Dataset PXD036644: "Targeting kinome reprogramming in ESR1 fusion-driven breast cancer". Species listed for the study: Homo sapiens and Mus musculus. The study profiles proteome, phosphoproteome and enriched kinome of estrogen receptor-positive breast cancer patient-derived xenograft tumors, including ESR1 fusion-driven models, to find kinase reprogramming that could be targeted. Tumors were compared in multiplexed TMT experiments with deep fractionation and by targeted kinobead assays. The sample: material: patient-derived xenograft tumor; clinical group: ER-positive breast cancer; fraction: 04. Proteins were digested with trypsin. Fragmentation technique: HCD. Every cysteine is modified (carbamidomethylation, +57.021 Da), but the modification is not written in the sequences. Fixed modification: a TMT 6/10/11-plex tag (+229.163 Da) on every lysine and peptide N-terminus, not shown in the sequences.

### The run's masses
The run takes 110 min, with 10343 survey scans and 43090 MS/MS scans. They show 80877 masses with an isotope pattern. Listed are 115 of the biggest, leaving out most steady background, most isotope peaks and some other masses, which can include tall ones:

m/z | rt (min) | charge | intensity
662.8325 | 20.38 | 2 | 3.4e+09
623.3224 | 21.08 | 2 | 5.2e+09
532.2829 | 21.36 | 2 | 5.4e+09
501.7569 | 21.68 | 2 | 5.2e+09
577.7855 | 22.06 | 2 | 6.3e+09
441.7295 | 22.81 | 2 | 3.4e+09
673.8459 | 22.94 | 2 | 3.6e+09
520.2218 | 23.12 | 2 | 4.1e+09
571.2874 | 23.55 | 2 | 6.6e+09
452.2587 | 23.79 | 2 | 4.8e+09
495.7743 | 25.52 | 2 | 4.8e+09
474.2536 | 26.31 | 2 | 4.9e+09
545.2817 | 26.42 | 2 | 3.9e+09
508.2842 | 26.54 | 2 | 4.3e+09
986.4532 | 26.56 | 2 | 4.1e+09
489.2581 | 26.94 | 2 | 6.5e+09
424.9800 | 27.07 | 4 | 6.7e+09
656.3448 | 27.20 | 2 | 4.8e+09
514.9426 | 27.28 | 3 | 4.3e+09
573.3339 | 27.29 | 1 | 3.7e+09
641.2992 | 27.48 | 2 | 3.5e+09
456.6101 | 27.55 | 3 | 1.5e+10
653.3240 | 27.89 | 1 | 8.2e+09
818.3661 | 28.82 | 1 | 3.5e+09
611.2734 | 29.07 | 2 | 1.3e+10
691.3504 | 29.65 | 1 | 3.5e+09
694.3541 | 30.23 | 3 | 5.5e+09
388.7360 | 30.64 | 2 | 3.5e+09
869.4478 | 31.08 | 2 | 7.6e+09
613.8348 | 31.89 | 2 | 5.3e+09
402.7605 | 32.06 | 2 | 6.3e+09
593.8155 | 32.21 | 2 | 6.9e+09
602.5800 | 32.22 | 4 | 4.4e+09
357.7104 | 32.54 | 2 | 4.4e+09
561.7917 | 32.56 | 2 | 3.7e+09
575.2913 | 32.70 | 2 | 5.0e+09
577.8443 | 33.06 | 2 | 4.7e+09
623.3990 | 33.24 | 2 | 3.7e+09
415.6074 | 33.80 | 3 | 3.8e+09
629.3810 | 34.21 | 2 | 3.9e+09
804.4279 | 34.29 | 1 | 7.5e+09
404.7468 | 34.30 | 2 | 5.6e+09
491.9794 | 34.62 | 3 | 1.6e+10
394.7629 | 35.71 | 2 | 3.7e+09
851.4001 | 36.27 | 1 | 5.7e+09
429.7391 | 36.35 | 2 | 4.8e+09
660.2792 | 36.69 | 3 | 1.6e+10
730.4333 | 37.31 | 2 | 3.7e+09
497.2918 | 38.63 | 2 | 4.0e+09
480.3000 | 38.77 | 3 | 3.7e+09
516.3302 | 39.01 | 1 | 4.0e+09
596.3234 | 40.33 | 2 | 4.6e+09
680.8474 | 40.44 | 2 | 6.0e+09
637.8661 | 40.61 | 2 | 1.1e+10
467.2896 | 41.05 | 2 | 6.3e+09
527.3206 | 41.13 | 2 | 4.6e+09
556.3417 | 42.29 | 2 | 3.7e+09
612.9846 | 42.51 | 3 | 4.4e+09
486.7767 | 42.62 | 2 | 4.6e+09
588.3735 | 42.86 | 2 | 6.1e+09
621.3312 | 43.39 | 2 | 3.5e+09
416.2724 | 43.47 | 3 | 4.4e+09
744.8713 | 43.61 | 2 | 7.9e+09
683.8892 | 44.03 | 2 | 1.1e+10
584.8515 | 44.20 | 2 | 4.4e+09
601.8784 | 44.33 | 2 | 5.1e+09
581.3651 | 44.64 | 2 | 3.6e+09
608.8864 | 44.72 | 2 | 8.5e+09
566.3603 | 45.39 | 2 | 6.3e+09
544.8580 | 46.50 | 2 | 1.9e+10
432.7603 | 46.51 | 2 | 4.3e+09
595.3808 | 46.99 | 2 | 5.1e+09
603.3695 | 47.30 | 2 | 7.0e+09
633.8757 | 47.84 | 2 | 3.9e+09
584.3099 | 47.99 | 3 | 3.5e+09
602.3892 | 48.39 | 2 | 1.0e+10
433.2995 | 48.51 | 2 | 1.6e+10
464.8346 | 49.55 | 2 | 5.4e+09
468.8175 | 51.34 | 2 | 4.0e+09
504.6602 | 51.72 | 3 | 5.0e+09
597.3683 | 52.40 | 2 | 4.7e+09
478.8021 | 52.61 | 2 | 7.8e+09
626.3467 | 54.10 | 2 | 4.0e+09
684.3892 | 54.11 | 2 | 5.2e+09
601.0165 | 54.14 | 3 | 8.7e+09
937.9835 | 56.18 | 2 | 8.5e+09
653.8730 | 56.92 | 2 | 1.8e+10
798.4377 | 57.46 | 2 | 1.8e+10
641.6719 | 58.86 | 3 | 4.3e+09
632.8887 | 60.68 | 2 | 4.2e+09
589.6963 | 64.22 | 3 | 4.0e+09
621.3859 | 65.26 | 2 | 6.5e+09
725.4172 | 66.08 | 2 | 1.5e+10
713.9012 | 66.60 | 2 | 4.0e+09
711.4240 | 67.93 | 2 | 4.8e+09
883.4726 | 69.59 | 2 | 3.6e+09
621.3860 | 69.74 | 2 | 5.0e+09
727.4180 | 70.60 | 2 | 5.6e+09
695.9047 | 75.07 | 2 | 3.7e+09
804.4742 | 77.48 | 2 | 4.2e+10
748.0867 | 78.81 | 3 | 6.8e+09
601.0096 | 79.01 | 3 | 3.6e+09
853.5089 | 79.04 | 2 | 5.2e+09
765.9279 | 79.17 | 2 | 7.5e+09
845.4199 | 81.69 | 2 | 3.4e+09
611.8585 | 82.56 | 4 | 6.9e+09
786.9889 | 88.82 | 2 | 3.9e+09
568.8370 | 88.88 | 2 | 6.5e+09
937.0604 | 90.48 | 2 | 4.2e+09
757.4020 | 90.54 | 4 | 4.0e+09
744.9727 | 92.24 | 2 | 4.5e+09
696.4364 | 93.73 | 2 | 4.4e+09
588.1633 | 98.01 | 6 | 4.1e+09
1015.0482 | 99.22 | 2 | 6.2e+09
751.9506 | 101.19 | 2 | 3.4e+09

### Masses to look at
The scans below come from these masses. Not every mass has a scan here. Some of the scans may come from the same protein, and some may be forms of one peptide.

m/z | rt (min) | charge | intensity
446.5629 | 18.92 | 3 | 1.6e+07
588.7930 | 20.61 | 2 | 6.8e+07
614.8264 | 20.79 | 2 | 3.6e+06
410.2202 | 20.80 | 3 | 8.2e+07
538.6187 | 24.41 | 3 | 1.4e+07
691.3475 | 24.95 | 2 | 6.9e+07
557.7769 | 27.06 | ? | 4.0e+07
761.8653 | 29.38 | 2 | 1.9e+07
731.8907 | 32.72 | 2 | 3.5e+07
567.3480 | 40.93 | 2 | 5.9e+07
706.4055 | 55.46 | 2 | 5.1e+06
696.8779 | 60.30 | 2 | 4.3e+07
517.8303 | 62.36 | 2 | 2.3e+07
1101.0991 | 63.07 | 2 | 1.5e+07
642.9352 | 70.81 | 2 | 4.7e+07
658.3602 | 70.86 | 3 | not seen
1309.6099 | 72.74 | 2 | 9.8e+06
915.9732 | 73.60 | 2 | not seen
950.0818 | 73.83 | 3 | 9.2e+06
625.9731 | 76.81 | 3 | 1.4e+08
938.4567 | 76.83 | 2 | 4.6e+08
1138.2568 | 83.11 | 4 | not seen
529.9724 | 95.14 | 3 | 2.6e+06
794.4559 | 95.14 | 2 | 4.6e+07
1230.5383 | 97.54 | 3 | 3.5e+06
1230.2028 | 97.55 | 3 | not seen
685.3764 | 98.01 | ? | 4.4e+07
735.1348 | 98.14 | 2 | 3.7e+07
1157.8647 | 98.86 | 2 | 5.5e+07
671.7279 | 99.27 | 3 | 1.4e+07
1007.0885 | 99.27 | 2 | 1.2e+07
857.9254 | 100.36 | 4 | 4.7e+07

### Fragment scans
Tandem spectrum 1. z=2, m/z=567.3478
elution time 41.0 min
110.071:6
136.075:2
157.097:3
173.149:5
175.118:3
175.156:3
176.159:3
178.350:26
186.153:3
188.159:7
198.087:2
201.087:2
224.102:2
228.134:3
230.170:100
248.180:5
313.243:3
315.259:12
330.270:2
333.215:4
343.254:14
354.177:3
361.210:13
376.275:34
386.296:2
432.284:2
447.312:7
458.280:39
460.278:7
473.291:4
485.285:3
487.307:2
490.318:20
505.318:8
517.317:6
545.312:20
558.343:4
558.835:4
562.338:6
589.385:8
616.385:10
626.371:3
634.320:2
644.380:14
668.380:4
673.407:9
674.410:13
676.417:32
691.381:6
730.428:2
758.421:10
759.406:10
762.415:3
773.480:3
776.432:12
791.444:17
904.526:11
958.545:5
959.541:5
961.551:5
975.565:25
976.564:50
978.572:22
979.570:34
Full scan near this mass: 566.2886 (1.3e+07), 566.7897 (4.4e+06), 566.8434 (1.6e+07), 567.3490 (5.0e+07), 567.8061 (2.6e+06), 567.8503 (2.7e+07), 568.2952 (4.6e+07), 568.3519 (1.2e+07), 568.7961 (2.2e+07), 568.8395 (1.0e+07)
Candidates, best first:
1) LDSVGGK | 0.95
Source protein: ATP-dependent zinc metalloprotease YME1L1 (YME1L1, Q96TA2, Homo sapiens)
Marked peaks: cleaved tag at 230.170; a1 at 315.259; b1 at 343.254; y1 at 376.275; b2 at 458.280; y3-NH3 at 473.291; y3 at 490.318; a3 at 517.317; b3 at 545.312; parent-H2O(2+) at 558.343; parent-NH3(2+) at 558.835; y4 at 589.385; a4 at 616.385; b4-H2O at 626.371; b4 at 644.380; y5 at 676.417; a6 at 730.428; b6 at 758.421; y6 at 791.444

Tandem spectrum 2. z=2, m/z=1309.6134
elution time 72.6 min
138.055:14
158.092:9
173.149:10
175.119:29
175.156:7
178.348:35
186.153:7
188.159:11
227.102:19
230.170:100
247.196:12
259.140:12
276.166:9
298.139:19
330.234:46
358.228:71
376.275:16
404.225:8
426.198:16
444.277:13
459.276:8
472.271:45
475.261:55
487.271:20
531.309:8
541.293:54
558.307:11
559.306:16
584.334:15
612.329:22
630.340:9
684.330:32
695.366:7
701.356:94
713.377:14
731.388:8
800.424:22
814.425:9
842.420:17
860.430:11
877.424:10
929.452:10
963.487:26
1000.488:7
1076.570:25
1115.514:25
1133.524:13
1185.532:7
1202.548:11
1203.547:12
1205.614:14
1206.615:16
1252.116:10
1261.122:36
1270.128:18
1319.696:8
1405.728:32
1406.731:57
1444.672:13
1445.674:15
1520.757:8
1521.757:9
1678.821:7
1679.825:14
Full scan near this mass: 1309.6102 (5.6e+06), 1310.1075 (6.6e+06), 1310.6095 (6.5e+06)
Candidates, best first:
1) GAEAFGDSEEDGEDVFEVEK via the M+1 peak | 0.45
2) ESHSGGPCALWASGPDGYRQTR | 0.05
The fragments do not clearly separate these candidates.
Source protein: M-phase phosphoprotein 8 (MPHOSPH8, Q99549, Homo sapiens), if the peptide is right
Marked peaks under the best match: cleaved tag at 230.170; a2 at 330.234; b2 at 358.228; y1 at 376.275; a3 at 459.276; b3 at 487.271; b4 at 558.307; b4 13C at 559.306; b7 at 877.424; y8-H2O at 1205.614; y8-NH3 at 1206.615

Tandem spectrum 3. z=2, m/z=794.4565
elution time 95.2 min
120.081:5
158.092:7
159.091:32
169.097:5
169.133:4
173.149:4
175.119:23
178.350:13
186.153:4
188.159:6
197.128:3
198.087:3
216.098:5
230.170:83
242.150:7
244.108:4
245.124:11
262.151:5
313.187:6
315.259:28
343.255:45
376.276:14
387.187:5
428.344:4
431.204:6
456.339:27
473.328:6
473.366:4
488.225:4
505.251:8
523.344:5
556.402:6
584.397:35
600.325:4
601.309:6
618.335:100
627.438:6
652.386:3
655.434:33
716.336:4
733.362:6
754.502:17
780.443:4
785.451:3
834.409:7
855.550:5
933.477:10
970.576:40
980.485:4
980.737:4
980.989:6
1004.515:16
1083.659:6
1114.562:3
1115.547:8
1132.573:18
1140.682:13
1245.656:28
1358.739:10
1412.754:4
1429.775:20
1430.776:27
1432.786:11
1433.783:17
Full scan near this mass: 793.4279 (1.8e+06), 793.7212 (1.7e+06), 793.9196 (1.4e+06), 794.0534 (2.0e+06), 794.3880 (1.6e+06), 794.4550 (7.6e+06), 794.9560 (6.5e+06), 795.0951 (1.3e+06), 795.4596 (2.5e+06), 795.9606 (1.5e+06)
Candidates, best first:
1) LLQAVTDLGWSR | 0.99
Source protein: Probable ATP-dependent RNA helicase DDX56 (DDX56, Q9NY93, Homo sapiens)
Marked peaks: y1-NH3 at 158.092; imm(W) at 159.091; y1 at 175.119; cleaved tag at 230.170; int(LQ) at 242.150; int(GW) at 244.108; y2-NH3 at 245.124; y2 at 262.151; int(LQA) at 313.187; a1 at 315.259; b1 at 343.255; int(AVTD) at 387.187; a2 at 428.344; y3-NH3 at 431.204; b2 at 456.339; y4-NH3 at 488.225; y4 at 505.251; a3 at 556.402; b3 at 584.397; y5-H2O at 600.325; y5-NH3 at 601.309; y5 at 618.335; a4 at 627.438; b4 at 655.434; y6-NH3 at 716.336; y6 at 733.362; b5 at 754.502; parent-H2O(2+) at 785.451; y7 at 834.409; b6 at 855.550; y8 at 933.477; b7 at 970.576; y9 at 1004.515; b8 at 1083.659; y10-H2O at 1114.562; y10-NH3 at 1115.547; y10 at 1132.573; b9 at 1140.682; y11 at 1245.656

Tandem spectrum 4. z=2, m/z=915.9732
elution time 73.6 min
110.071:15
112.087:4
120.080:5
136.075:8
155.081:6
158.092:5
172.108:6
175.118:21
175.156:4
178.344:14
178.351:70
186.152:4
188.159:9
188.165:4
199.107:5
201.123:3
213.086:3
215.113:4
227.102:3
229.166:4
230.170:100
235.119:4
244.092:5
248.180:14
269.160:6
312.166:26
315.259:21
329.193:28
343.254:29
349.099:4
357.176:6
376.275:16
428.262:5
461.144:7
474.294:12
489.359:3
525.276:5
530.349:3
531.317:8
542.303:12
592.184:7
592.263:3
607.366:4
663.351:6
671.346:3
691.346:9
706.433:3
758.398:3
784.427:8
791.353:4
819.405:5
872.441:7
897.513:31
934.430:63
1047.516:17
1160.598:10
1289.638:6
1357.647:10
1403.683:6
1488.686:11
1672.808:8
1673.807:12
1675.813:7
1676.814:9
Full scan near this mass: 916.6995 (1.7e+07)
Candidates, best first:
1) LMGCQDILENVPGR | 0.99
Source protein: Serine/threonine-protein kinase N2 (PKN2, Q16513, Homo sapiens)
Marked peaks: imm(R-NH3) at 112.087; int(PG) at 155.081; y1-NH3 at 158.092; y1 at 175.118; y2-NH3 at 215.113; cleaved tag at 230.170; int(QD) at 244.092; y3-NH3 at 312.166; a1 at 315.259; y3 at 329.193; b1 at 343.254; int(MGC) at 349.099; int(QDI) at 357.176; y4 at 428.262; int(GCQD) at 461.144; b2 at 474.294; y5-NH3 at 525.276; b3 at 531.317; y5 at 542.303; a4 at 663.351; y6 at 671.346; b4 at 691.346; y7 at 784.427; b5 at 819.405; y8 at 897.513; b6 at 934.430; b7 at 1047.516; b8 at 1160.598; b9 at 1289.638; y12 at 1357.647; b10 at 1403.683; y13 at 1488.686

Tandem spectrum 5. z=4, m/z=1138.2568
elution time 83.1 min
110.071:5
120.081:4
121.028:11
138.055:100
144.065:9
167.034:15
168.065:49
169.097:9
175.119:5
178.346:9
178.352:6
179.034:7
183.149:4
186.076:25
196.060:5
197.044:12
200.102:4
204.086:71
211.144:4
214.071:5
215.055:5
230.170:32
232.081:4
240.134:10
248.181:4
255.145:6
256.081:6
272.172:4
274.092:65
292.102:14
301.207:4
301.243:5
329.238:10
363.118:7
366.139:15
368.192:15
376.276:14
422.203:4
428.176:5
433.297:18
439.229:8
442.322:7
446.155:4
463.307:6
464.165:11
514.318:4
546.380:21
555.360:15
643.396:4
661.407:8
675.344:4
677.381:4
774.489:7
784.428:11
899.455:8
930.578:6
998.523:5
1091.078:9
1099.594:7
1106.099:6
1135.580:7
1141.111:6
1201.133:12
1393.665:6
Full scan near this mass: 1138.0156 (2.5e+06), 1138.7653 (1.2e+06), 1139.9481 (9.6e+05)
Candidates, best first:
1) VISNNCTSYGVLDIGK carrying about 2352 Da of N-glycan of unsettled composition | 0.90
Source protein: Platelet glycoprotein 4 (Cd36, Q08857, Mus musculus)
Marked peaks: ox HexNAc fragment at 138.055; ox HexNAc fragment at 144.065; ox HexNAc-2H2O at 168.065; ox HexNAc-H2O at 186.076; ox HexNAc at 204.086; cleaved tag at 230.170; ox NeuAc-H2O at 274.092; ox NeuAc at 292.102; a1 at 301.243; b1 at 329.238; ox HexHexNAc at 366.139; y1 at 376.276; y2 at 433.297; b2 at 442.322; y3 at 546.380; b4 at 643.396; y4 at 661.407; y5 at 774.489; b6-H2O at 899.455; y7 at 930.578; Y0(2+) at 1099.594; Y1(2+) at 1201.133

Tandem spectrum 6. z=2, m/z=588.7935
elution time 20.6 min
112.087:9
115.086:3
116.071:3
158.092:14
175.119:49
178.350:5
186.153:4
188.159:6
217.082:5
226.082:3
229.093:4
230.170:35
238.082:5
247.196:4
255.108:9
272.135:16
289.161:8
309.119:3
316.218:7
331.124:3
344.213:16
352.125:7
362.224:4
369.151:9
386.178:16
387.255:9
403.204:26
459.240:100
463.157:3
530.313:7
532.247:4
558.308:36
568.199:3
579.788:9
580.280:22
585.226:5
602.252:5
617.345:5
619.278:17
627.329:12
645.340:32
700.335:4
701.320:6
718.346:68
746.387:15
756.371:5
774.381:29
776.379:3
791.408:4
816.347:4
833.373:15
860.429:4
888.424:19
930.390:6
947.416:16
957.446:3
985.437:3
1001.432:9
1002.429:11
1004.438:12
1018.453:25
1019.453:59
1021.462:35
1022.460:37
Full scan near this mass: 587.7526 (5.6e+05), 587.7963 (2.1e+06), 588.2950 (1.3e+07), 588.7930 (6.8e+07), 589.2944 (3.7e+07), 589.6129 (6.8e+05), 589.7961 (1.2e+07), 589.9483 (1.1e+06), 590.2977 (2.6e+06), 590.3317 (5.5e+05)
Candidates, best first:
1) NDVSENNR | 0.99
Source protein: M-phase phosphoprotein 8 (MPHOSPH8, Q99549, Homo sapiens)
Marked peaks: imm(R-NH3) at 112.087; y1-NH3 at 158.092; y1 at 175.119; int(SE) at 217.082; int(NN) at 229.093; cleaved tag at 230.170; y2-NH3 at 272.135; y2 at 289.161; a1 at 316.218; int(SEN) at 331.124; b1 at 344.213; y3-NH3 at 386.178; y3 at 403.204; b2 at 459.240; a3 at 530.313; y4 at 532.247; b3 at 558.308; parent-H2O(2+) at 579.788; parent-NH3(2+) at 580.280; y5-NH3 at 602.252; a4 at 617.345; y5 at 619.278; b4-H2O at 627.329; b4 at 645.340; y6-H2O at 700.335; y6-NH3 at 701.320; y6 at 718.346; a5 at 746.387; b5-H2O at 756.371; b5 at 774.381; y7-NH3 at 816.347; y7 at 833.373; a6 at 860.429; b6 at 888.424; b7-NH3 at 985.437

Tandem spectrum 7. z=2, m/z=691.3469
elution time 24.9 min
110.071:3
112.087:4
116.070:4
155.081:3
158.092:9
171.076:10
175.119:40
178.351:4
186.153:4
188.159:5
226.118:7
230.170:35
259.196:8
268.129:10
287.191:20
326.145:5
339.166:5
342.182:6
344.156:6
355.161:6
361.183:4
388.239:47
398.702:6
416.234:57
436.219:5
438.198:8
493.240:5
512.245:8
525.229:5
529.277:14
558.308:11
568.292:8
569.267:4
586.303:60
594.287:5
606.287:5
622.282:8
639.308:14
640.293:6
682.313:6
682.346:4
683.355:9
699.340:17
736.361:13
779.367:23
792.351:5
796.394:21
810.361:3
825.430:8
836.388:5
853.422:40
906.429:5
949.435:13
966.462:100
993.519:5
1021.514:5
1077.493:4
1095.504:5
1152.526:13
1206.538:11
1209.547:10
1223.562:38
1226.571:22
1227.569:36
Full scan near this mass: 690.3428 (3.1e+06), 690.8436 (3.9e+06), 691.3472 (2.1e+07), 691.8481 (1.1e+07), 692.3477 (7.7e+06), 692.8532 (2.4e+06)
Candidates, best first: no confident match

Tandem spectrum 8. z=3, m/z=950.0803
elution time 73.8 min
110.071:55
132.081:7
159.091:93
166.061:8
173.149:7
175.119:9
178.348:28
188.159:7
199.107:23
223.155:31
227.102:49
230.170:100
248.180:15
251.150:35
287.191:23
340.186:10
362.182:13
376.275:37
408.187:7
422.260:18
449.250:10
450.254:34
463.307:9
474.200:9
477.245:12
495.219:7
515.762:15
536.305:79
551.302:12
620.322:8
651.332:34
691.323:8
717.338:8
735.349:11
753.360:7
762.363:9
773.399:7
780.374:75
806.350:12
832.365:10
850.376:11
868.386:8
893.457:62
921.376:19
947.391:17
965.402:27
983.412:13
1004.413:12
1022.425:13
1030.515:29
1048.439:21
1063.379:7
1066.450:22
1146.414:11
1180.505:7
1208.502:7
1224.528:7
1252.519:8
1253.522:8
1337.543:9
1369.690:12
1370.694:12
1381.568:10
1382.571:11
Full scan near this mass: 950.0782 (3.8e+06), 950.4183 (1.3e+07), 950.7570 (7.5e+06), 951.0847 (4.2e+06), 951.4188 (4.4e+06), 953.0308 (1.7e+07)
Candidates, best first:
1) GYTSDDDT[+79.9663]WEPEIHLEDCK | 0.70
2) GYTS[+79.9663]DDDTWEPEIHLEDCK | 0.20
The peaks do not settle the modification site.
Source protein: M-phase phosphoprotein 8 (MPHOSPH8, Q99549, Homo sapiens)
Marked peaks under the best match: imm(H) at 110.071; imm(W) at 159.091; int(EP-CO) at 199.107; int(IH-CO) at 223.155; int(EP) at 227.102; cleaved tag at 230.170; int(IH) at 251.150; b1 at 287.191; int(PEI) at 340.186; y1 at 376.275; a2 at 422.260; b2 at 450.254; int(PEIH) at 477.245; int(HLED) at 495.219; y6(2+) at 515.762; y2 at 536.305; b3 at 551.302; b4-H2O at 620.322; y3 at 651.332; b5-H2O at 735.349; b5 at 753.360; y4-H2O at 762.363; y4 at 780.374; b6-H2O at 850.376; b6 at 868.386; y5 at 893.457; b7-H2O at 965.402; b7 at 983.412; y6 at 1030.515; y14(2+) at 1048.439; b8-H3PO4 at 1066.450; b8-H2O at 1146.414; b9-H3PO4 at 1252.519; b9-H3PO4 13C at 1253.522; y9 at 1369.690; y9 13C at 1370.694; b10-H3PO4 at 1381.568; b10-H3PO4 13C at 1382.571

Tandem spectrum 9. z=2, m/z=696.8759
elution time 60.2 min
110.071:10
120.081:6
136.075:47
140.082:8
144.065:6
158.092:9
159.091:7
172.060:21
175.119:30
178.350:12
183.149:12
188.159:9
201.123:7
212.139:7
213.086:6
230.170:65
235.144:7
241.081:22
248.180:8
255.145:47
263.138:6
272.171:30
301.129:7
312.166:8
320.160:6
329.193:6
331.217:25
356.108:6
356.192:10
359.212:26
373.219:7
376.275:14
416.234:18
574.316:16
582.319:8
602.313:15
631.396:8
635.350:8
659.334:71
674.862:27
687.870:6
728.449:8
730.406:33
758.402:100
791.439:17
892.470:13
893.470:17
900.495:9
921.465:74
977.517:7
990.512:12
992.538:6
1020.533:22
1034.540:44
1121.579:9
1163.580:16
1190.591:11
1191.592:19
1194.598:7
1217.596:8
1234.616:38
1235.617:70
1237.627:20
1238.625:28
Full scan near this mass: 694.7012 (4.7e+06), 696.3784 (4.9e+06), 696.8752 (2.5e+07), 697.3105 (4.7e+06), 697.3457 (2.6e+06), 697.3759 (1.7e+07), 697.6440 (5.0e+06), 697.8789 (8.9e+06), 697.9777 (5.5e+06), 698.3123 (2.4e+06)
Candidates, best first:
1) EGWGVYVTPR | 0.99
Source protein: Torsin-1A-interacting protein 1 (TOR1AIP1, Q5JTV8, Homo sapiens)
Marked peaks: imm(Y) at 136.075; y1-NH3 at 158.092; imm(W) at 159.091; y1 at 175.119; int(VT) at 201.123; cleaved tag at 230.170; int(VY-CO) at 235.144; y2-NH3 at 255.145; int(VY) at 263.138; y2 at 272.171; int(GWG) at 301.129; int(GVY) at 320.160; a1 at 331.217; y3-NH3 at 356.192; b1 at 359.212; y3 at 373.219; b2 at 416.234; a3 at 574.316; b3 at 602.313; y5 at 635.350; b4 at 659.334; parent-H2O(2+) at 687.870; a5 at 730.406; b5 at 758.402; y7 at 791.439; a6 at 893.470; b6 at 921.465; y8 at 977.517; a7 at 992.538; b7 at 1020.533; y9 at 1034.540; b8 at 1121.579

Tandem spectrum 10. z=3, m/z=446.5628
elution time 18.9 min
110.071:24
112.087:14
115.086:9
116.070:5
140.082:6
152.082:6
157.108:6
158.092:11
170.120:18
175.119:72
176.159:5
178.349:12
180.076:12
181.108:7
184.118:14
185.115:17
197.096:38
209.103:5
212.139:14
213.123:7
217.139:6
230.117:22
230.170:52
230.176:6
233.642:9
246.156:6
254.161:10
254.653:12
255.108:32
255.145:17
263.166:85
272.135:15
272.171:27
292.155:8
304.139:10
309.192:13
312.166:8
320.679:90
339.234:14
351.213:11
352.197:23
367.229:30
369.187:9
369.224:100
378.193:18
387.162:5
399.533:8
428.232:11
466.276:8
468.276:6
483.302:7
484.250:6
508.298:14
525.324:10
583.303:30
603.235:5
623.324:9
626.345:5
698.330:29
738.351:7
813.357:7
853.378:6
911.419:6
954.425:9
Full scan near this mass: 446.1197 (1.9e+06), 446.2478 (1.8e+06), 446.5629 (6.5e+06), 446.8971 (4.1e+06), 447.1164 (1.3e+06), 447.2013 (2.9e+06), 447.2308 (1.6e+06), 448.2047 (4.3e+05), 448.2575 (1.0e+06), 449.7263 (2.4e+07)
Candidates, best first:
1) HTDDDRPPR | 0.99
Source protein: Eukaryotic translation initiation factor 3 subunit A (Eif3a, P23116, Mus musculus)
Marked peaks: imm(H) at 110.071; imm(R-NH3) at 112.087; y1-H2O at 157.108; y1-NH3 at 158.092; y1 at 175.119; b1(2+) at 184.118; y3(2+) at 185.115; cleaved tag at 230.170; y2-H2O at 254.161; y4-NH3(2+) at 254.653; y2-NH3 at 255.145; y4(2+) at 263.166; int(DR) at 272.135; y2 at 272.171; b3(2+) at 292.155; y5-NH3(2+) at 312.166; y5(2+) at 320.679; a1 at 339.234; y3-H2O at 351.213; y3-NH3 at 352.197; b1 at 367.229; y6-H2O(2+) at 369.187; y3 at 369.224; y6(2+) at 378.193; int(DDR) at 387.162; b2 at 468.276; y4-NH3 at 508.298; y4 at 525.324; b3 at 583.303; y5-NH3 at 623.324; b4 at 698.330; y6-NH3 at 738.351; b5 at 813.357; y7-NH3 at 853.378; y8-NH3 at 954.425

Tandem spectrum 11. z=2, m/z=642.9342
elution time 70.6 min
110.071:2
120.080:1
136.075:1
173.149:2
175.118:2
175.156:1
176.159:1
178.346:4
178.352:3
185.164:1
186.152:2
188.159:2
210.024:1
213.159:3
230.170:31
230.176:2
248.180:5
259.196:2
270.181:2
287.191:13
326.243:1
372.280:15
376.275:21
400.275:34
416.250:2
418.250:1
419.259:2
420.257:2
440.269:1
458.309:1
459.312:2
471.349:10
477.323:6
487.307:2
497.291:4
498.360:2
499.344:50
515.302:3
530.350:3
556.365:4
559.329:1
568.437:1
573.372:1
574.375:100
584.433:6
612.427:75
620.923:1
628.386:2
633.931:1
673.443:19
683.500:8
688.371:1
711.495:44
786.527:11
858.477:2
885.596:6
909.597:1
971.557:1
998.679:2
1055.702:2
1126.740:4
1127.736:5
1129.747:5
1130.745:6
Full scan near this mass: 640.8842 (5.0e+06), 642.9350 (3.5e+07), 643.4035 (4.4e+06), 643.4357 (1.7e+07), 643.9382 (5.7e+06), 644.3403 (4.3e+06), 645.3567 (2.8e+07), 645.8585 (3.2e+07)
Candidates, best first:
1) GLVLVPTK | 0.99
Source protein: Probable ATP-dependent RNA helicase DDX56 (DDX56, Q9NY93, Homo sapiens)
Marked peaks: int(LV-CO) at 185.164; int(LV) at 213.159; cleaved tag at 230.170; a1 at 259.196; b1 at 287.191; int(LVL) at 326.243; a2 at 372.280; y1 at 376.275; b2 at 400.275; y2-H2O at 459.312; a3 at 471.349; y2 at 477.323; b3 at 499.344; y3-H2O at 556.365; y3 at 574.375; a4 at 584.433; b4 at 612.427; parent-H2O(2+) at 633.931; y4 at 673.443; a5 at 683.500; b5 at 711.495; y5 at 786.527; y6 at 885.596; b7 at 909.597; y7 at 998.679

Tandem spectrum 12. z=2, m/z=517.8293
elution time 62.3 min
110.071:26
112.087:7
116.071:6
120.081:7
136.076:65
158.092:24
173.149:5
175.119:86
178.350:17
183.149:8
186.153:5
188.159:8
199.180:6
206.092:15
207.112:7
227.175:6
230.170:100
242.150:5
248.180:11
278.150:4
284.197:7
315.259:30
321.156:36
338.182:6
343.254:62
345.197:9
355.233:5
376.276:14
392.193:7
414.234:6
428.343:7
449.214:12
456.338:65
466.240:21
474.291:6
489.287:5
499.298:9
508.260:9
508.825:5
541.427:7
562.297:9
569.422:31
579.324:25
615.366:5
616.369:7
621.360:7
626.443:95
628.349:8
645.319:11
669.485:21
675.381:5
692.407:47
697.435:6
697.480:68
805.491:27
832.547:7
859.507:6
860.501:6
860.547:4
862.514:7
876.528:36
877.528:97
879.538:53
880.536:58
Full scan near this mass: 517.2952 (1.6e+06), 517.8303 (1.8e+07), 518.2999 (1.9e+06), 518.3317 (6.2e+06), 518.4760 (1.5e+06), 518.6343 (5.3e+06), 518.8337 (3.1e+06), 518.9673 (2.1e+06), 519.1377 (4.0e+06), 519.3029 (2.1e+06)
Candidates, best first:
1) LLIGAYR | 0.65
2) ILLGAYR | 0.35
Leucine and isoleucine cannot be told apart here.
Source protein: M-phase phosphoprotein 8 (MPHOSPH8, Q99549, Homo sapiens) (or a close relative)
Marked peaks under the best match: imm(R-NH3) at 112.087; imm(Y) at 136.076; y1-NH3 at 158.092; y1 at 175.119; int(LI-CO) at 199.180; int(LI) at 227.175; cleaved tag at 230.170; int(IGA) at 242.150; int(LIG) at 284.197; a1 at 315.259; y2-NH3 at 321.156; y2 at 338.182; b1 at 343.254; int(LIGA) at 355.233; y3-NH3 at 392.193; a2 at 428.343; y4-NH3 at 449.214; b2 at 456.338; y4 at 466.240; parent-H2O(2+) at 508.825; a3 at 541.427; y5-NH3 at 562.297; b3 at 569.422; y5 at 579.324; b4 at 626.443; a5 at 669.485; y6-NH3 at 675.381; y6 at 692.407; b5 at 697.480; a6 at 832.547; b6 at 860.547

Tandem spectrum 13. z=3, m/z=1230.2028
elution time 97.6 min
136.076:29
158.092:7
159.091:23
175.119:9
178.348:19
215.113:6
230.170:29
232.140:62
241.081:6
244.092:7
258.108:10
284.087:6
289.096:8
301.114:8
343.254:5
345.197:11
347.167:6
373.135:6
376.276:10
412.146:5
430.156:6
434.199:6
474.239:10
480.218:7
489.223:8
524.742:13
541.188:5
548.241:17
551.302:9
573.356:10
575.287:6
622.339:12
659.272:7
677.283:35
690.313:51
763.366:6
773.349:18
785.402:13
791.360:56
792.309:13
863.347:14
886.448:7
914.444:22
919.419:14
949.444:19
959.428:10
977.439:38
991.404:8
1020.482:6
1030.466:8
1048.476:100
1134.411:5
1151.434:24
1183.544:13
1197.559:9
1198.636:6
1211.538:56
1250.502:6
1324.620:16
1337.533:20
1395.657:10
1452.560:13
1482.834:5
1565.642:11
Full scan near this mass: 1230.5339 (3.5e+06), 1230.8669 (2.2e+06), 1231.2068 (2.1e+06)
Candidates, best first:
1) DETDTWAYIAAEGDQEVLDSVCQADENSDGR | 0.99
Source protein: M-phase phosphoprotein 8 (MPHOSPH8, Q99549, Homo sapiens)
Marked peaks: imm(Y) at 136.076; y1-NH3 at 158.092; imm(W) at 159.091; y1 at 175.119; y2-NH3 at 215.113; cleaved tag at 230.170; y2 at 232.140; int(DQ) at 244.092; int(QE) at 258.108; int(CQ) at 289.096; int(GDQ) at 301.114; b1 at 345.197; y3 at 347.167; int(DQE) at 373.135; int(EGDQ) at 430.156; y4 at 434.199; b2 at 474.239; y5 at 548.241; b3 at 575.287; y6-H2O at 659.272; y6 at 677.283; b4 at 690.313; a5 at 763.366; b5-H2O at 773.349; b5 at 791.360; y7 at 792.309; y8 at 863.347; a6 at 949.444; b6-H2O at 959.428; b6 at 977.439; y9 at 991.404; a7 at 1020.482; b7-H2O at 1030.466; b7 at 1048.476; y10-NH3 at 1134.411; y10 at 1151.434; a8 at 1183.544; b8 at 1211.538; y11 at 1250.502; b9 at 1324.620; y12 at 1337.533; b10 at 1395.657; y13 at 1452.560; y14 at 1565.642

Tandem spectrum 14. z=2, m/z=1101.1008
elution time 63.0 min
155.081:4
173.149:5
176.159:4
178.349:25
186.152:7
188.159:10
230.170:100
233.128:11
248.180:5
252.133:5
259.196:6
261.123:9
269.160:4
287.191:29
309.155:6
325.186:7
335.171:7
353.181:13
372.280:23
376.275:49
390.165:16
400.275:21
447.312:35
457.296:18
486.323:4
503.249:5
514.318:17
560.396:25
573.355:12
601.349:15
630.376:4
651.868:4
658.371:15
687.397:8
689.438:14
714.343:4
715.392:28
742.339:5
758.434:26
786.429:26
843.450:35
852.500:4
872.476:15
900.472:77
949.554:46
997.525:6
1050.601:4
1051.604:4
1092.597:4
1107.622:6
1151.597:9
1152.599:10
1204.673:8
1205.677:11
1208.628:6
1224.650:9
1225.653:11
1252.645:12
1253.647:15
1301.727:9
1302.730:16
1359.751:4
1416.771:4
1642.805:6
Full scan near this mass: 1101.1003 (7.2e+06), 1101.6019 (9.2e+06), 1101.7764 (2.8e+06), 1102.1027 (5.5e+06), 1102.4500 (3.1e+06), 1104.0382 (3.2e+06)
Candidates, best first:
1) GLGGSGGAGGPPGTPYELAK | 0.99
Source protein: Proline-rich protein 12 (PRR12, Q9ULL5, Homo sapiens)
Marked peaks: int(GP) at 155.081; cleaved tag at 230.170; int(PY-CO) at 233.128; int(GPP) at 252.133; a1 at 259.196; int(PY) at 261.123; b1 at 287.191; int(GGPP) at 309.155; int(PPGT) at 353.181; a2 at 372.280; y1 at 376.275; int(PYE) at 390.165; b2 at 400.275; y2 at 447.312; b3 at 457.296; a4 at 486.323; int(PYEL) at 503.249; b4 at 514.318; y3 at 560.396; a5 at 573.355; b5 at 601.349; a6 at 630.376; b6 at 658.371; a7 at 687.397; y4 at 689.438; b7 at 715.392; a8 at 758.434; b8 at 786.429; b9 at 843.450; y5 at 852.500; a10 at 872.476; b10 at 900.472; y6 at 949.554; b11 at 997.525; y7 at 1050.601; y7 13C at 1051.604; y8 at 1107.622; b13 at 1151.597; b13 13C at 1152.599; y9 at 1204.673; y9 13C at 1205.677; a14 at 1224.650; a14 13C at 1225.653; b14 at 1252.645; b14 13C at 1253.647; y10 at 1301.727

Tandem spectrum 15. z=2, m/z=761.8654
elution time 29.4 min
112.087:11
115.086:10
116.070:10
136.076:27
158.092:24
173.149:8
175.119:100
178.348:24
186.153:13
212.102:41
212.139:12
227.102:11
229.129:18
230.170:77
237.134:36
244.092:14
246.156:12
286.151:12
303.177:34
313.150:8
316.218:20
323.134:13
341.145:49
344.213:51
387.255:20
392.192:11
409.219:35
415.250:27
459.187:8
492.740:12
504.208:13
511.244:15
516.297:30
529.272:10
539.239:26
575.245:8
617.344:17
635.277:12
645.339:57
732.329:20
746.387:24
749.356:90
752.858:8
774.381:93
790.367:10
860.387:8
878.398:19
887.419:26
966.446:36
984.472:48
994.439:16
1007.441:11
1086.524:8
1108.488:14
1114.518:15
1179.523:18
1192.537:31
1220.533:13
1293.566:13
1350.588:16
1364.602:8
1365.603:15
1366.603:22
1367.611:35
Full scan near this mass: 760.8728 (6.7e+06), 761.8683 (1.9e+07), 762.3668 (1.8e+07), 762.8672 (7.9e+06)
Candidates, best first:
1) NATEEPNEYAR | 0.99
Source protein: Ral GTPase-activating protein subunit alpha-2 (RALGAPA2, Q2PPJ7, Homo sapiens)
Marked peaks: imm(R-NH3) at 112.087; imm(Y) at 136.076; y1-NH3 at 158.092; y1 at 175.119; int(PN) at 212.102; int(EP) at 227.102; y2-NH3 at 229.129; cleaved tag at 230.170; int(NE) at 244.092; y2 at 246.156; a1 at 316.218; int(EPN-H2O) at 323.134; int(EPN) at 341.145; b1 at 344.213; a2 at 387.255; y3-NH3 at 392.192; y3 at 409.219; b2 at 415.250; int(PNEY) at 504.208; b3 at 516.297; int(PNEYA) at 575.245; a4 at 617.344; y5-NH3 at 635.277; b4 at 645.339; y6-NH3 at 732.329; a5 at 746.387; y6 at 749.356; parent-H2O(2+) at 752.858; b5 at 774.381; y7-H2O at 860.387; y7 at 878.398; y8 at 1007.441; a8 at 1086.524; y9 at 1108.488; b8 at 1114.518; y10 at 1179.523

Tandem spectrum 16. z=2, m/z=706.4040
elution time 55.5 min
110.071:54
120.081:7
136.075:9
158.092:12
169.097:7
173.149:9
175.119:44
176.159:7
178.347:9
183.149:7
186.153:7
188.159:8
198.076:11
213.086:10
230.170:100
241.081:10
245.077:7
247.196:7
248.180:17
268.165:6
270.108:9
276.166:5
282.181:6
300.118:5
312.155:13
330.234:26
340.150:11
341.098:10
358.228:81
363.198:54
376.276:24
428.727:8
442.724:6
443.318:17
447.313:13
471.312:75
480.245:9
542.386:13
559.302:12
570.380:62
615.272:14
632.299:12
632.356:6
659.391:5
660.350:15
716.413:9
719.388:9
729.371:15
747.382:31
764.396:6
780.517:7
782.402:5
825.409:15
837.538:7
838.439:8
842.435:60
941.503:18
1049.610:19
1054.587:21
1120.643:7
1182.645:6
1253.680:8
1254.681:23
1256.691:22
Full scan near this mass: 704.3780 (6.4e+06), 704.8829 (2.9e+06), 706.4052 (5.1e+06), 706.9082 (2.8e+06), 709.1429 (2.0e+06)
Candidates, best first:
1) QLVPLGPDSTR | 0.99
Source protein: Max dimerization protein 4 (MXD4, Q14582, Homo sapiens)
Marked peaks: y1-NH3 at 158.092; y1 at 175.119; int(PD) at 213.086; cleaved tag at 230.170; int(PLG) at 268.165; int(GPD) at 270.108; y2 at 276.166; int(PDS) at 300.118; a1 at 330.234; b1 at 358.228; y3 at 363.198; a2 at 443.318; b2 at 471.312; int(PLGPD) at 480.245; a3 at 542.386; b3 at 570.380; y6-NH3 at 615.272; y6 at 632.299; b5 at 780.517; y8-NH3 at 825.409; b6 at 837.538; y8 at 842.435; y9 at 941.503; b8 at 1049.610; y10 at 1054.587

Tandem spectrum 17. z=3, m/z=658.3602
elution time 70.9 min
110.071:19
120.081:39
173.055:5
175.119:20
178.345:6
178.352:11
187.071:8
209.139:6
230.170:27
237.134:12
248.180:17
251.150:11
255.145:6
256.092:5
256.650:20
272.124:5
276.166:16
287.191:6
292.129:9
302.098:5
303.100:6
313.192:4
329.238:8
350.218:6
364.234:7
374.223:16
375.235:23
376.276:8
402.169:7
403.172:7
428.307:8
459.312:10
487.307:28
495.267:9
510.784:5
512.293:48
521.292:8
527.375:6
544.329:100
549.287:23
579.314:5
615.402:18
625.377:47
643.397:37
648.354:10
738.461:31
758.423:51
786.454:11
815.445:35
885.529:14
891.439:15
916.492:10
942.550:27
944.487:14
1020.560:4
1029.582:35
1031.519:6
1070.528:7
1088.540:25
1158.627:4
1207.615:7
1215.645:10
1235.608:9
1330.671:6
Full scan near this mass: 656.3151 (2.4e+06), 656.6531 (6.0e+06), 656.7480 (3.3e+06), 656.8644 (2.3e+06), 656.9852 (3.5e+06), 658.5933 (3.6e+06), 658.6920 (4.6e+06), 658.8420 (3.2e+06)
Candidates, best first:
1) GSLGVDGESGFLLHVTR | 0.99
Source protein: Protein FAM234A (FAM234A, Q9H0X4, Homo sapiens)
Marked peaks: imm(H) at 110.071; imm(F) at 120.081; int(DG) at 173.055; y1 at 175.119; int(GE) at 187.071; int(HV-CO) at 209.139; cleaved tag at 230.170; int(HV) at 237.134; int(LH) at 251.150; y4(2+) at 256.650; int(GVD) at 272.124; y2 at 276.166; b1 at 287.191; int(SGF) at 292.129; int(DGE) at 302.098; y5(2+) at 313.192; int(LHV) at 350.218; int(LLH) at 364.234; b2 at 374.223; y3 at 375.235; a3 at 459.312; b3 at 487.307; y4-NH3 at 495.267; y4 at 512.293; b4 at 544.329; a5 at 615.402; y5 at 625.377; b5 at 643.397; y6 at 738.461; b6 at 758.423; b7 at 815.445; y7 at 885.529; a8 at 916.492; y8 at 942.550; b8 at 944.487; y9 at 1029.582; b9 at 1031.519; b10-H2O at 1070.528; b10 at 1088.540; y10 at 1158.627; a11 at 1207.615; y11 at 1215.645; b11 at 1235.608; y12 at 1330.671

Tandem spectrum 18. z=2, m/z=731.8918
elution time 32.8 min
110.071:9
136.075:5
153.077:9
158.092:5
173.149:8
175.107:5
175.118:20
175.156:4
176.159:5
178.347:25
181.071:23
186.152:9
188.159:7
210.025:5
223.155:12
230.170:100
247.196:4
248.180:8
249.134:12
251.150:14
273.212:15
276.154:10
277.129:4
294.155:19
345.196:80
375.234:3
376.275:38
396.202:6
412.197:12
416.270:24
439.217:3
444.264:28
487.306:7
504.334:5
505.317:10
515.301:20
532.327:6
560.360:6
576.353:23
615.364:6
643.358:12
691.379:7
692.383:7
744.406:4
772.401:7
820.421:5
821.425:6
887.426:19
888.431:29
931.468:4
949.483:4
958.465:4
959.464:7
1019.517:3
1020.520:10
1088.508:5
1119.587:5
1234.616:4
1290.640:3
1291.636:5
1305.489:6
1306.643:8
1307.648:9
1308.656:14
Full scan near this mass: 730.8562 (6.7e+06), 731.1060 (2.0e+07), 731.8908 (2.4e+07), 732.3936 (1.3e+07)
Candidates, best first:
1) DVAQEDAEK | 0.99
Source protein: Ral GTPase-activating protein subunit alpha-2 (RALGAPA2, Q2PPJ7, Homo sapiens)
Marked peaks: cleaved tag at 230.170; b1 at 345.196; y1 at 376.275; a2 at 416.270; b2 at 444.264; a3 at 487.306; y2 at 505.317; b3 at 515.301; y3 at 576.353; a4 at 615.364; b4 at 643.358; y4 at 691.379; a5 at 744.406; b5 at 772.401; y5 at 820.421; b6 at 887.426; b7 at 958.465; y7 at 1019.517

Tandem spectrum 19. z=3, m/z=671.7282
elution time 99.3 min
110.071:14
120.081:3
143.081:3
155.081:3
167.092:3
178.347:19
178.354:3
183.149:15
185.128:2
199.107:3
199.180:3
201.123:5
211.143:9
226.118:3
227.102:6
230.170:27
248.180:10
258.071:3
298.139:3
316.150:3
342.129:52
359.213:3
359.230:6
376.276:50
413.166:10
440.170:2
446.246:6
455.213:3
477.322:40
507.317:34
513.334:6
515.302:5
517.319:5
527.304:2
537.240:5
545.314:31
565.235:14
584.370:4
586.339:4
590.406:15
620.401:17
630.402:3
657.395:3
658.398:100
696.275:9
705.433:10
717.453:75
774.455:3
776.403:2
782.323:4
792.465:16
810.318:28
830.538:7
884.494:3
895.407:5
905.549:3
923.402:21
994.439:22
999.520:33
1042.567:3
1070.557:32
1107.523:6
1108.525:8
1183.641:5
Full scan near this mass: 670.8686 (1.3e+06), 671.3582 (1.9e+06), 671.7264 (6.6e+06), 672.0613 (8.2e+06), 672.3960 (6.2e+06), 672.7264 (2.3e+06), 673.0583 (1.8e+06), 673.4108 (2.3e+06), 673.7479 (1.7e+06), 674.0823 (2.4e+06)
Candidates, best first:
1) ESVLPEDAILPLMK | 0.99
Source protein: Protein unc-13 homolog D (UNC13D, Q70J99, Homo sapiens)
Marked peaks: int(LP-CO) at 183.149; int(AI) at 185.128; int(PE-CO) at 199.107; int(LP) at 211.143; int(PE) at 227.102; cleaved tag at 230.170; int(PED) at 342.129; b1 at 359.213; y4(2+) at 359.230; y1 at 376.276; int(PEDA) at 413.166; b2 at 446.246; int(LPED) at 455.213; y2 at 507.317; a3 at 517.319; b3-H2O at 527.304; b3 at 545.314; y3 at 620.401; a4 at 630.402; b4 at 658.398; y4 at 717.453; y5 at 830.538; b6 at 884.494; b7 at 999.520; a8 at 1042.567; b8 at 1070.557; b9 at 1183.641

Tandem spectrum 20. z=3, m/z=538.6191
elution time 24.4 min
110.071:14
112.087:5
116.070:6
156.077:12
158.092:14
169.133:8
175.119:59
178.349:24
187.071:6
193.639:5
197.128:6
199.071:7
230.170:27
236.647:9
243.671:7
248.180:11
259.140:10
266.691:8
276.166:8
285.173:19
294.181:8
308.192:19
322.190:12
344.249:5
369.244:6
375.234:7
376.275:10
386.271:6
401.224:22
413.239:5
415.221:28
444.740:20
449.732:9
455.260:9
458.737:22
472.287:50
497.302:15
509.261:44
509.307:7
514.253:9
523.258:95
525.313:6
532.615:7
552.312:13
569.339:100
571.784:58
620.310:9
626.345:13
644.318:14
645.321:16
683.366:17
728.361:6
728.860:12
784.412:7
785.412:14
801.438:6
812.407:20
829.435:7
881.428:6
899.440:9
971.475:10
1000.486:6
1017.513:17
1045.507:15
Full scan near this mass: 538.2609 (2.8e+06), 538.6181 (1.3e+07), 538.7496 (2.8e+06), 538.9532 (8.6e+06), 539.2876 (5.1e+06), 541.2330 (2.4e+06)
Candidates, best first:
1) RQEGESEPPVTR | 0.99
Source protein: tRNA (uracil-5-)-methyltransferase homolog A (TRMT2A, Q8IZ69, Homo sapiens)
Marked peaks: imm(R-NH3) at 112.087; y1-NH3 at 158.092; int(PV-CO) at 169.133; y1 at 175.119; int(EG) at 187.071; b1(2+) at 193.639; int(PV) at 197.128; cleaved tag at 230.170; y4(2+) at 236.647; y2-NH3 at 259.140; y2 at 276.166; y5(2+) at 285.173; int(PPV) at 294.181; b3(2+) at 322.190; y3 at 375.234; b1 at 386.271; b5(2+) at 415.221; b6-H2O(2+) at 449.732; y4-NH3 at 455.260; b6(2+) at 458.737; y4 at 472.287; b2-NH3 at 497.302; b7-H2O(2+) at 514.253; b7(2+) at 523.258; parent-H2O(3+) at 532.615; y5-NH3 at 552.312; y5 at 569.339; b8(2+) at 571.784; b9(2+) at 620.310; b3-NH3 at 626.345; b4-NH3 at 683.366; y7 at 785.412; a5 at 801.438; b5-NH3 at 812.407; b5 at 829.435; b6-NH3 at 899.440; y9 at 971.475; a7 at 1017.513; b7 at 1045.507

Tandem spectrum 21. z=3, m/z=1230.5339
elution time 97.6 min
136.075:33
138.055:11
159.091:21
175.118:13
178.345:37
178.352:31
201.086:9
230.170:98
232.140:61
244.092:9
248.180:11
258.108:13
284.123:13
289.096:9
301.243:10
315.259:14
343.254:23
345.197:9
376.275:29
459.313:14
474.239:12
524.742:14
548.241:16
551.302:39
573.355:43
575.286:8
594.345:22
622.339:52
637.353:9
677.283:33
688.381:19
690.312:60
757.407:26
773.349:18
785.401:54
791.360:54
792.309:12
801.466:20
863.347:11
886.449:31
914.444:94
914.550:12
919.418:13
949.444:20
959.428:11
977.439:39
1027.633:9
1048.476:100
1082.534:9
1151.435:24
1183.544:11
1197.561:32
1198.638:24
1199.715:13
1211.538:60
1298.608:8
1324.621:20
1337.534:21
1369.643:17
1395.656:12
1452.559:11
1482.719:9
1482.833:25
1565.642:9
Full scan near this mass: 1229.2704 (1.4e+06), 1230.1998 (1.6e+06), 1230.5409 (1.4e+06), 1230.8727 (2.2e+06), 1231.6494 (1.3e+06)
Candidates, best first:
1) DETDTWAYIAAEGDQEVLDSVCQADENSDGR via the M+1 peak | 0.85
2) DETDTWAYIAAEGDQ[+0.9840]EVLDSVCQADENSDGR | 0.15
Deamidation and a 13C precursor both add about 1 Da.
Source protein: M-phase phosphoprotein 8 (MPHOSPH8, Q99549, Homo sapiens)
Marked peaks under the best match: imm(Y) at 136.075; imm(W) at 159.091; y1 at 175.118; int(AE) at 201.086; cleaved tag at 230.170; y2 at 232.140; int(DQ) at 244.092; int(QE) at 258.108; int(CQ) at 289.096; b1 at 345.197; b2 at 474.239; y5 at 548.241; b3 at 575.286; y6 at 677.283; b4 at 690.312; b5-H2O at 773.349; b5 at 791.360; y7 at 792.309; y8 at 863.347; a6 at 949.444; b6-H2O at 959.428; b6 at 977.439; b7 at 1048.476; y10 at 1151.435; a8 at 1183.544; b8 at 1211.538; b9 at 1324.621; y12 at 1337.534; b10 at 1395.656; y13 at 1452.559; y14 at 1565.642

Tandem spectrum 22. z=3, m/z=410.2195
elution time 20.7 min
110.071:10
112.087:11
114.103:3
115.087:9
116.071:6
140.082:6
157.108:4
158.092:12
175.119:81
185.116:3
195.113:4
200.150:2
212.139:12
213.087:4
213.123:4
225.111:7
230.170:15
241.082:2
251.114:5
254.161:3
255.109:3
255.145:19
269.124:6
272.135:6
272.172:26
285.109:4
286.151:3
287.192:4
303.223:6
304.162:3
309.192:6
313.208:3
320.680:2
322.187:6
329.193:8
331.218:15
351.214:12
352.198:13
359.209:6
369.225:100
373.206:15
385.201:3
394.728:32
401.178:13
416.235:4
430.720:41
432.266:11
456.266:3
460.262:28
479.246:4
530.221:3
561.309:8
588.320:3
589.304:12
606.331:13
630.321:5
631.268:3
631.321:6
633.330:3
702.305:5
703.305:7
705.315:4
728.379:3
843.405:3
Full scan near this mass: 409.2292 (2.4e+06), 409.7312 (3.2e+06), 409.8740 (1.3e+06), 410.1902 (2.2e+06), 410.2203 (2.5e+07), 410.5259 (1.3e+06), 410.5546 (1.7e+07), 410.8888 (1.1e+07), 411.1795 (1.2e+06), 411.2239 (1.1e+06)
Candidates, best first:
1) TEERDPPR | 0.99
Source protein: Eukaryotic translation initiation factor 3 subunit A (Eif3a, P23116, Mus musculus)
Marked peaks: imm(R-NH3) at 112.087; y1-H2O at 157.108; y1-NH3 at 158.092; y1 at 175.119; y3(2+) at 185.116; int(PP) at 195.113; int(DP) at 213.087; cleaved tag at 230.170; y2-H2O at 254.161; y2-NH3 at 255.145; int(RD) at 272.135; y2 at 272.172; int(ER) at 286.151; a1 at 303.223; y5(2+) at 320.680; b1 at 331.218; y3-H2O at 351.214; y3-NH3 at 352.198; y3 at 369.225; b4(2+) at 373.206; y6(2+) at 385.201; int(ERD) at 401.178; b5(2+) at 430.720; a2 at 432.266; b2 at 460.262; b6(2+) at 479.246; int(EERD) at 530.221; a3 at 561.309; b3 at 589.304; b4-NH3 at 728.379; b5-NH3 at 843.405

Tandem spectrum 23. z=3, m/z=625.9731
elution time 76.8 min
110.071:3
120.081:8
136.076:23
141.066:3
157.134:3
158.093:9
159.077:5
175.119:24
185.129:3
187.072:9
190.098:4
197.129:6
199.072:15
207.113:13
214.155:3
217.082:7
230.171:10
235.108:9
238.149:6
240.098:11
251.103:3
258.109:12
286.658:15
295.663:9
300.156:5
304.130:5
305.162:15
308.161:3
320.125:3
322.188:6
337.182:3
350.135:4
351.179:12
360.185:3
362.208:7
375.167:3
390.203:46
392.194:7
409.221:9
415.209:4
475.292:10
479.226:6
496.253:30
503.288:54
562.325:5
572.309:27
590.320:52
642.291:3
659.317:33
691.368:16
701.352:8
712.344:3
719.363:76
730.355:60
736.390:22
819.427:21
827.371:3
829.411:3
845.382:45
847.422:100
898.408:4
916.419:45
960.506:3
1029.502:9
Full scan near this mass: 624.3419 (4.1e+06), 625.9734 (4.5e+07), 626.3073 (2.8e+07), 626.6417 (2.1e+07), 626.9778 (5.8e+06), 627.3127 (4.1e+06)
Candidates, best first:
1) CLSEQIADAYSSFR | 0.99
Source protein: Torsin-1A-interacting protein 1 (TOR1AIP1, Q5JTV8, Homo sapiens)
Marked peaks: imm(F) at 120.081; imm(Y) at 136.076; int(IA-CO) at 157.134; y1-NH3 at 158.093; int(AD-CO) at 159.077; y1 at 175.119; int(IA) at 185.129; int(AD) at 187.072; int(SE-H2O) at 199.072; int(AY-CO) at 207.113; int(SE) at 217.082; cleaved tag at 230.171; int(AY) at 235.108; int(EQ-H2O) at 240.098; int(YS) at 251.103; int(EQ) at 258.109; int(IAD) at 300.156; y2-NH3 at 305.162; y2 at 322.188; int(DAY) at 350.135; a1 at 362.208; b1 at 390.203; y3-NH3 at 392.194; y3 at 409.221; a2 at 475.292; y4-NH3 at 479.226; y4 at 496.253; b2 at 503.288; a3 at 562.325; b3-H2O at 572.309; b3 at 590.320; y5-NH3 at 642.291; y5 at 659.317; a4 at 691.368; b4-H2O at 701.352; y6-H2O at 712.344; b4 at 719.363; y6 at 730.355; a5 at 819.427; y7-H2O at 827.371; b5-H2O at 829.411; y7 at 845.382; b5 at 847.422; y8-H2O at 898.408; y8 at 916.419; b6 at 960.506; y9 at 1029.502

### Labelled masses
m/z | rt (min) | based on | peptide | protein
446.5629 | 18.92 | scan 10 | HTDDDRPPR | Eif3a
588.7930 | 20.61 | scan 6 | NDVSENNR | MPHOSPH8
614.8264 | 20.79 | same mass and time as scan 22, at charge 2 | TEERDPPR | Eif3a
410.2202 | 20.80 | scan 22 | TEERDPPR | Eif3a
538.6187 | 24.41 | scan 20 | RQEGESEPPVTR | TRMT2A
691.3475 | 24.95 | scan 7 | unknown | -
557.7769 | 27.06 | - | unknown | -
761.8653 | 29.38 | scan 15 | NATEEPNEYAR | RALGAPA2
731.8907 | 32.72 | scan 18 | DVAQEDAEK | RALGAPA2
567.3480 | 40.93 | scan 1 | LDSVGGK | YME1L1
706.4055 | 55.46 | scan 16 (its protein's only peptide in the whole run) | QLVPLGPDSTR | MXD4 (rests on one peptide)
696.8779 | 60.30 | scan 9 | EGWGVYVTPR | TOR1AIP1
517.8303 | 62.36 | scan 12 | LLIGAYR (I or L uncertain) | MPHOSPH8 (or a close relative)
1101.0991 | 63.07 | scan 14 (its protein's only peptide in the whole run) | GLGGSGGAGGPPGTPYELAK | PRR12 (rests on one peptide)
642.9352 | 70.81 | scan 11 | GLVLVPTK | DDX56
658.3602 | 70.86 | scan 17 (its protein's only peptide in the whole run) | GSLGVDGESGFLLHVTR | FAM234A (rests on one peptide)
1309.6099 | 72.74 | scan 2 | GAEAFGDSEEDGEDVFEVEK via the M+1 peak (only a guess) | MPHOSPH8, if the peptide is right
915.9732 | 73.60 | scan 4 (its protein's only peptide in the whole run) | LMGCQDILENVPGR | PKN2 (rests on one peptide)
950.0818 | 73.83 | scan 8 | GYTSDDDT[+79.9663]WEPEIHLEDCK (site uncertain) | MPHOSPH8
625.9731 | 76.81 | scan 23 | CLSEQIADAYSSFR | TOR1AIP1
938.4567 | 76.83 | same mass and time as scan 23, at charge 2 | CLSEQIADAYSSFR | TOR1AIP1
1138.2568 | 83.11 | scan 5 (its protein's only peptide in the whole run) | VISNNCTSYGVLDIGK plus an N-glycan near 2352 Da; its composition is open | Cd36 (rests on one peptide)
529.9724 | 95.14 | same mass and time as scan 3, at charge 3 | LLQAVTDLGWSR | DDX56
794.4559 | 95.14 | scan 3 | LLQAVTDLGWSR | DDX56
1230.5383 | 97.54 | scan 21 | DETDTWAYIAAEGDQEVLDSVCQADENSDGR via the M+1 peak | MPHOSPH8
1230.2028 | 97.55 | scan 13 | DETDTWAYIAAEGDQEVLDSVCQADENSDGR | MPHOSPH8
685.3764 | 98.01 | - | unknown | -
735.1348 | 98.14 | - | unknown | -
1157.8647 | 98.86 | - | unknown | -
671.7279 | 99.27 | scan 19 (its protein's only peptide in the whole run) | ESVLPEDAILPLMK | UNC13D (rests on one peptide)
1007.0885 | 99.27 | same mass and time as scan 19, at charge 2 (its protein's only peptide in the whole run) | ESVLPEDAILPLMK | UNC13D (rests on one peptide)
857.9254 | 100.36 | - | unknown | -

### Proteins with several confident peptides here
- Scans 3 and 11: 2 peptides of Probable ATP-dependent RNA helicase DDX56 (DDX56, Q9NY93, Homo sapiens). These scans cover residues 18-29 and 85-92 of its 547 residues.
- Scans 6, 8, 12, 13 and 21: 4 peptides of M-phase phosphoprotein 8 (MPHOSPH8, Q99549, Homo sapiens). These scans cover residues 82-100, 459-466, 498-528 and 850-856 of its 860 residues. 1 of the peptides could also come from a close relative. Scan 2 may belong here too.
- Scans 9 and 23: 2 peptides of Torsin-1A-interacting protein 1 (TOR1AIP1, Q5JTV8, Homo sapiens). These scans cover residues 13-22 and 424-437 of its 583 residues.
- Scans 10 and 22: 2 peptides of Eukaryotic translation initiation factor 3 subunit A (Eif3a, P23116, Mus musculus). These scans cover residues 1011-1019 and 1285-1292 of its 1344 residues.
- Scans 15 and 18: 2 peptides of Ral GTPase-activating protein subunit alpha-2 (RALGAPA2, Q2PPJ7, Homo sapiens). These scans cover residues 449-457 and 1148-1158 of its 1873 residues.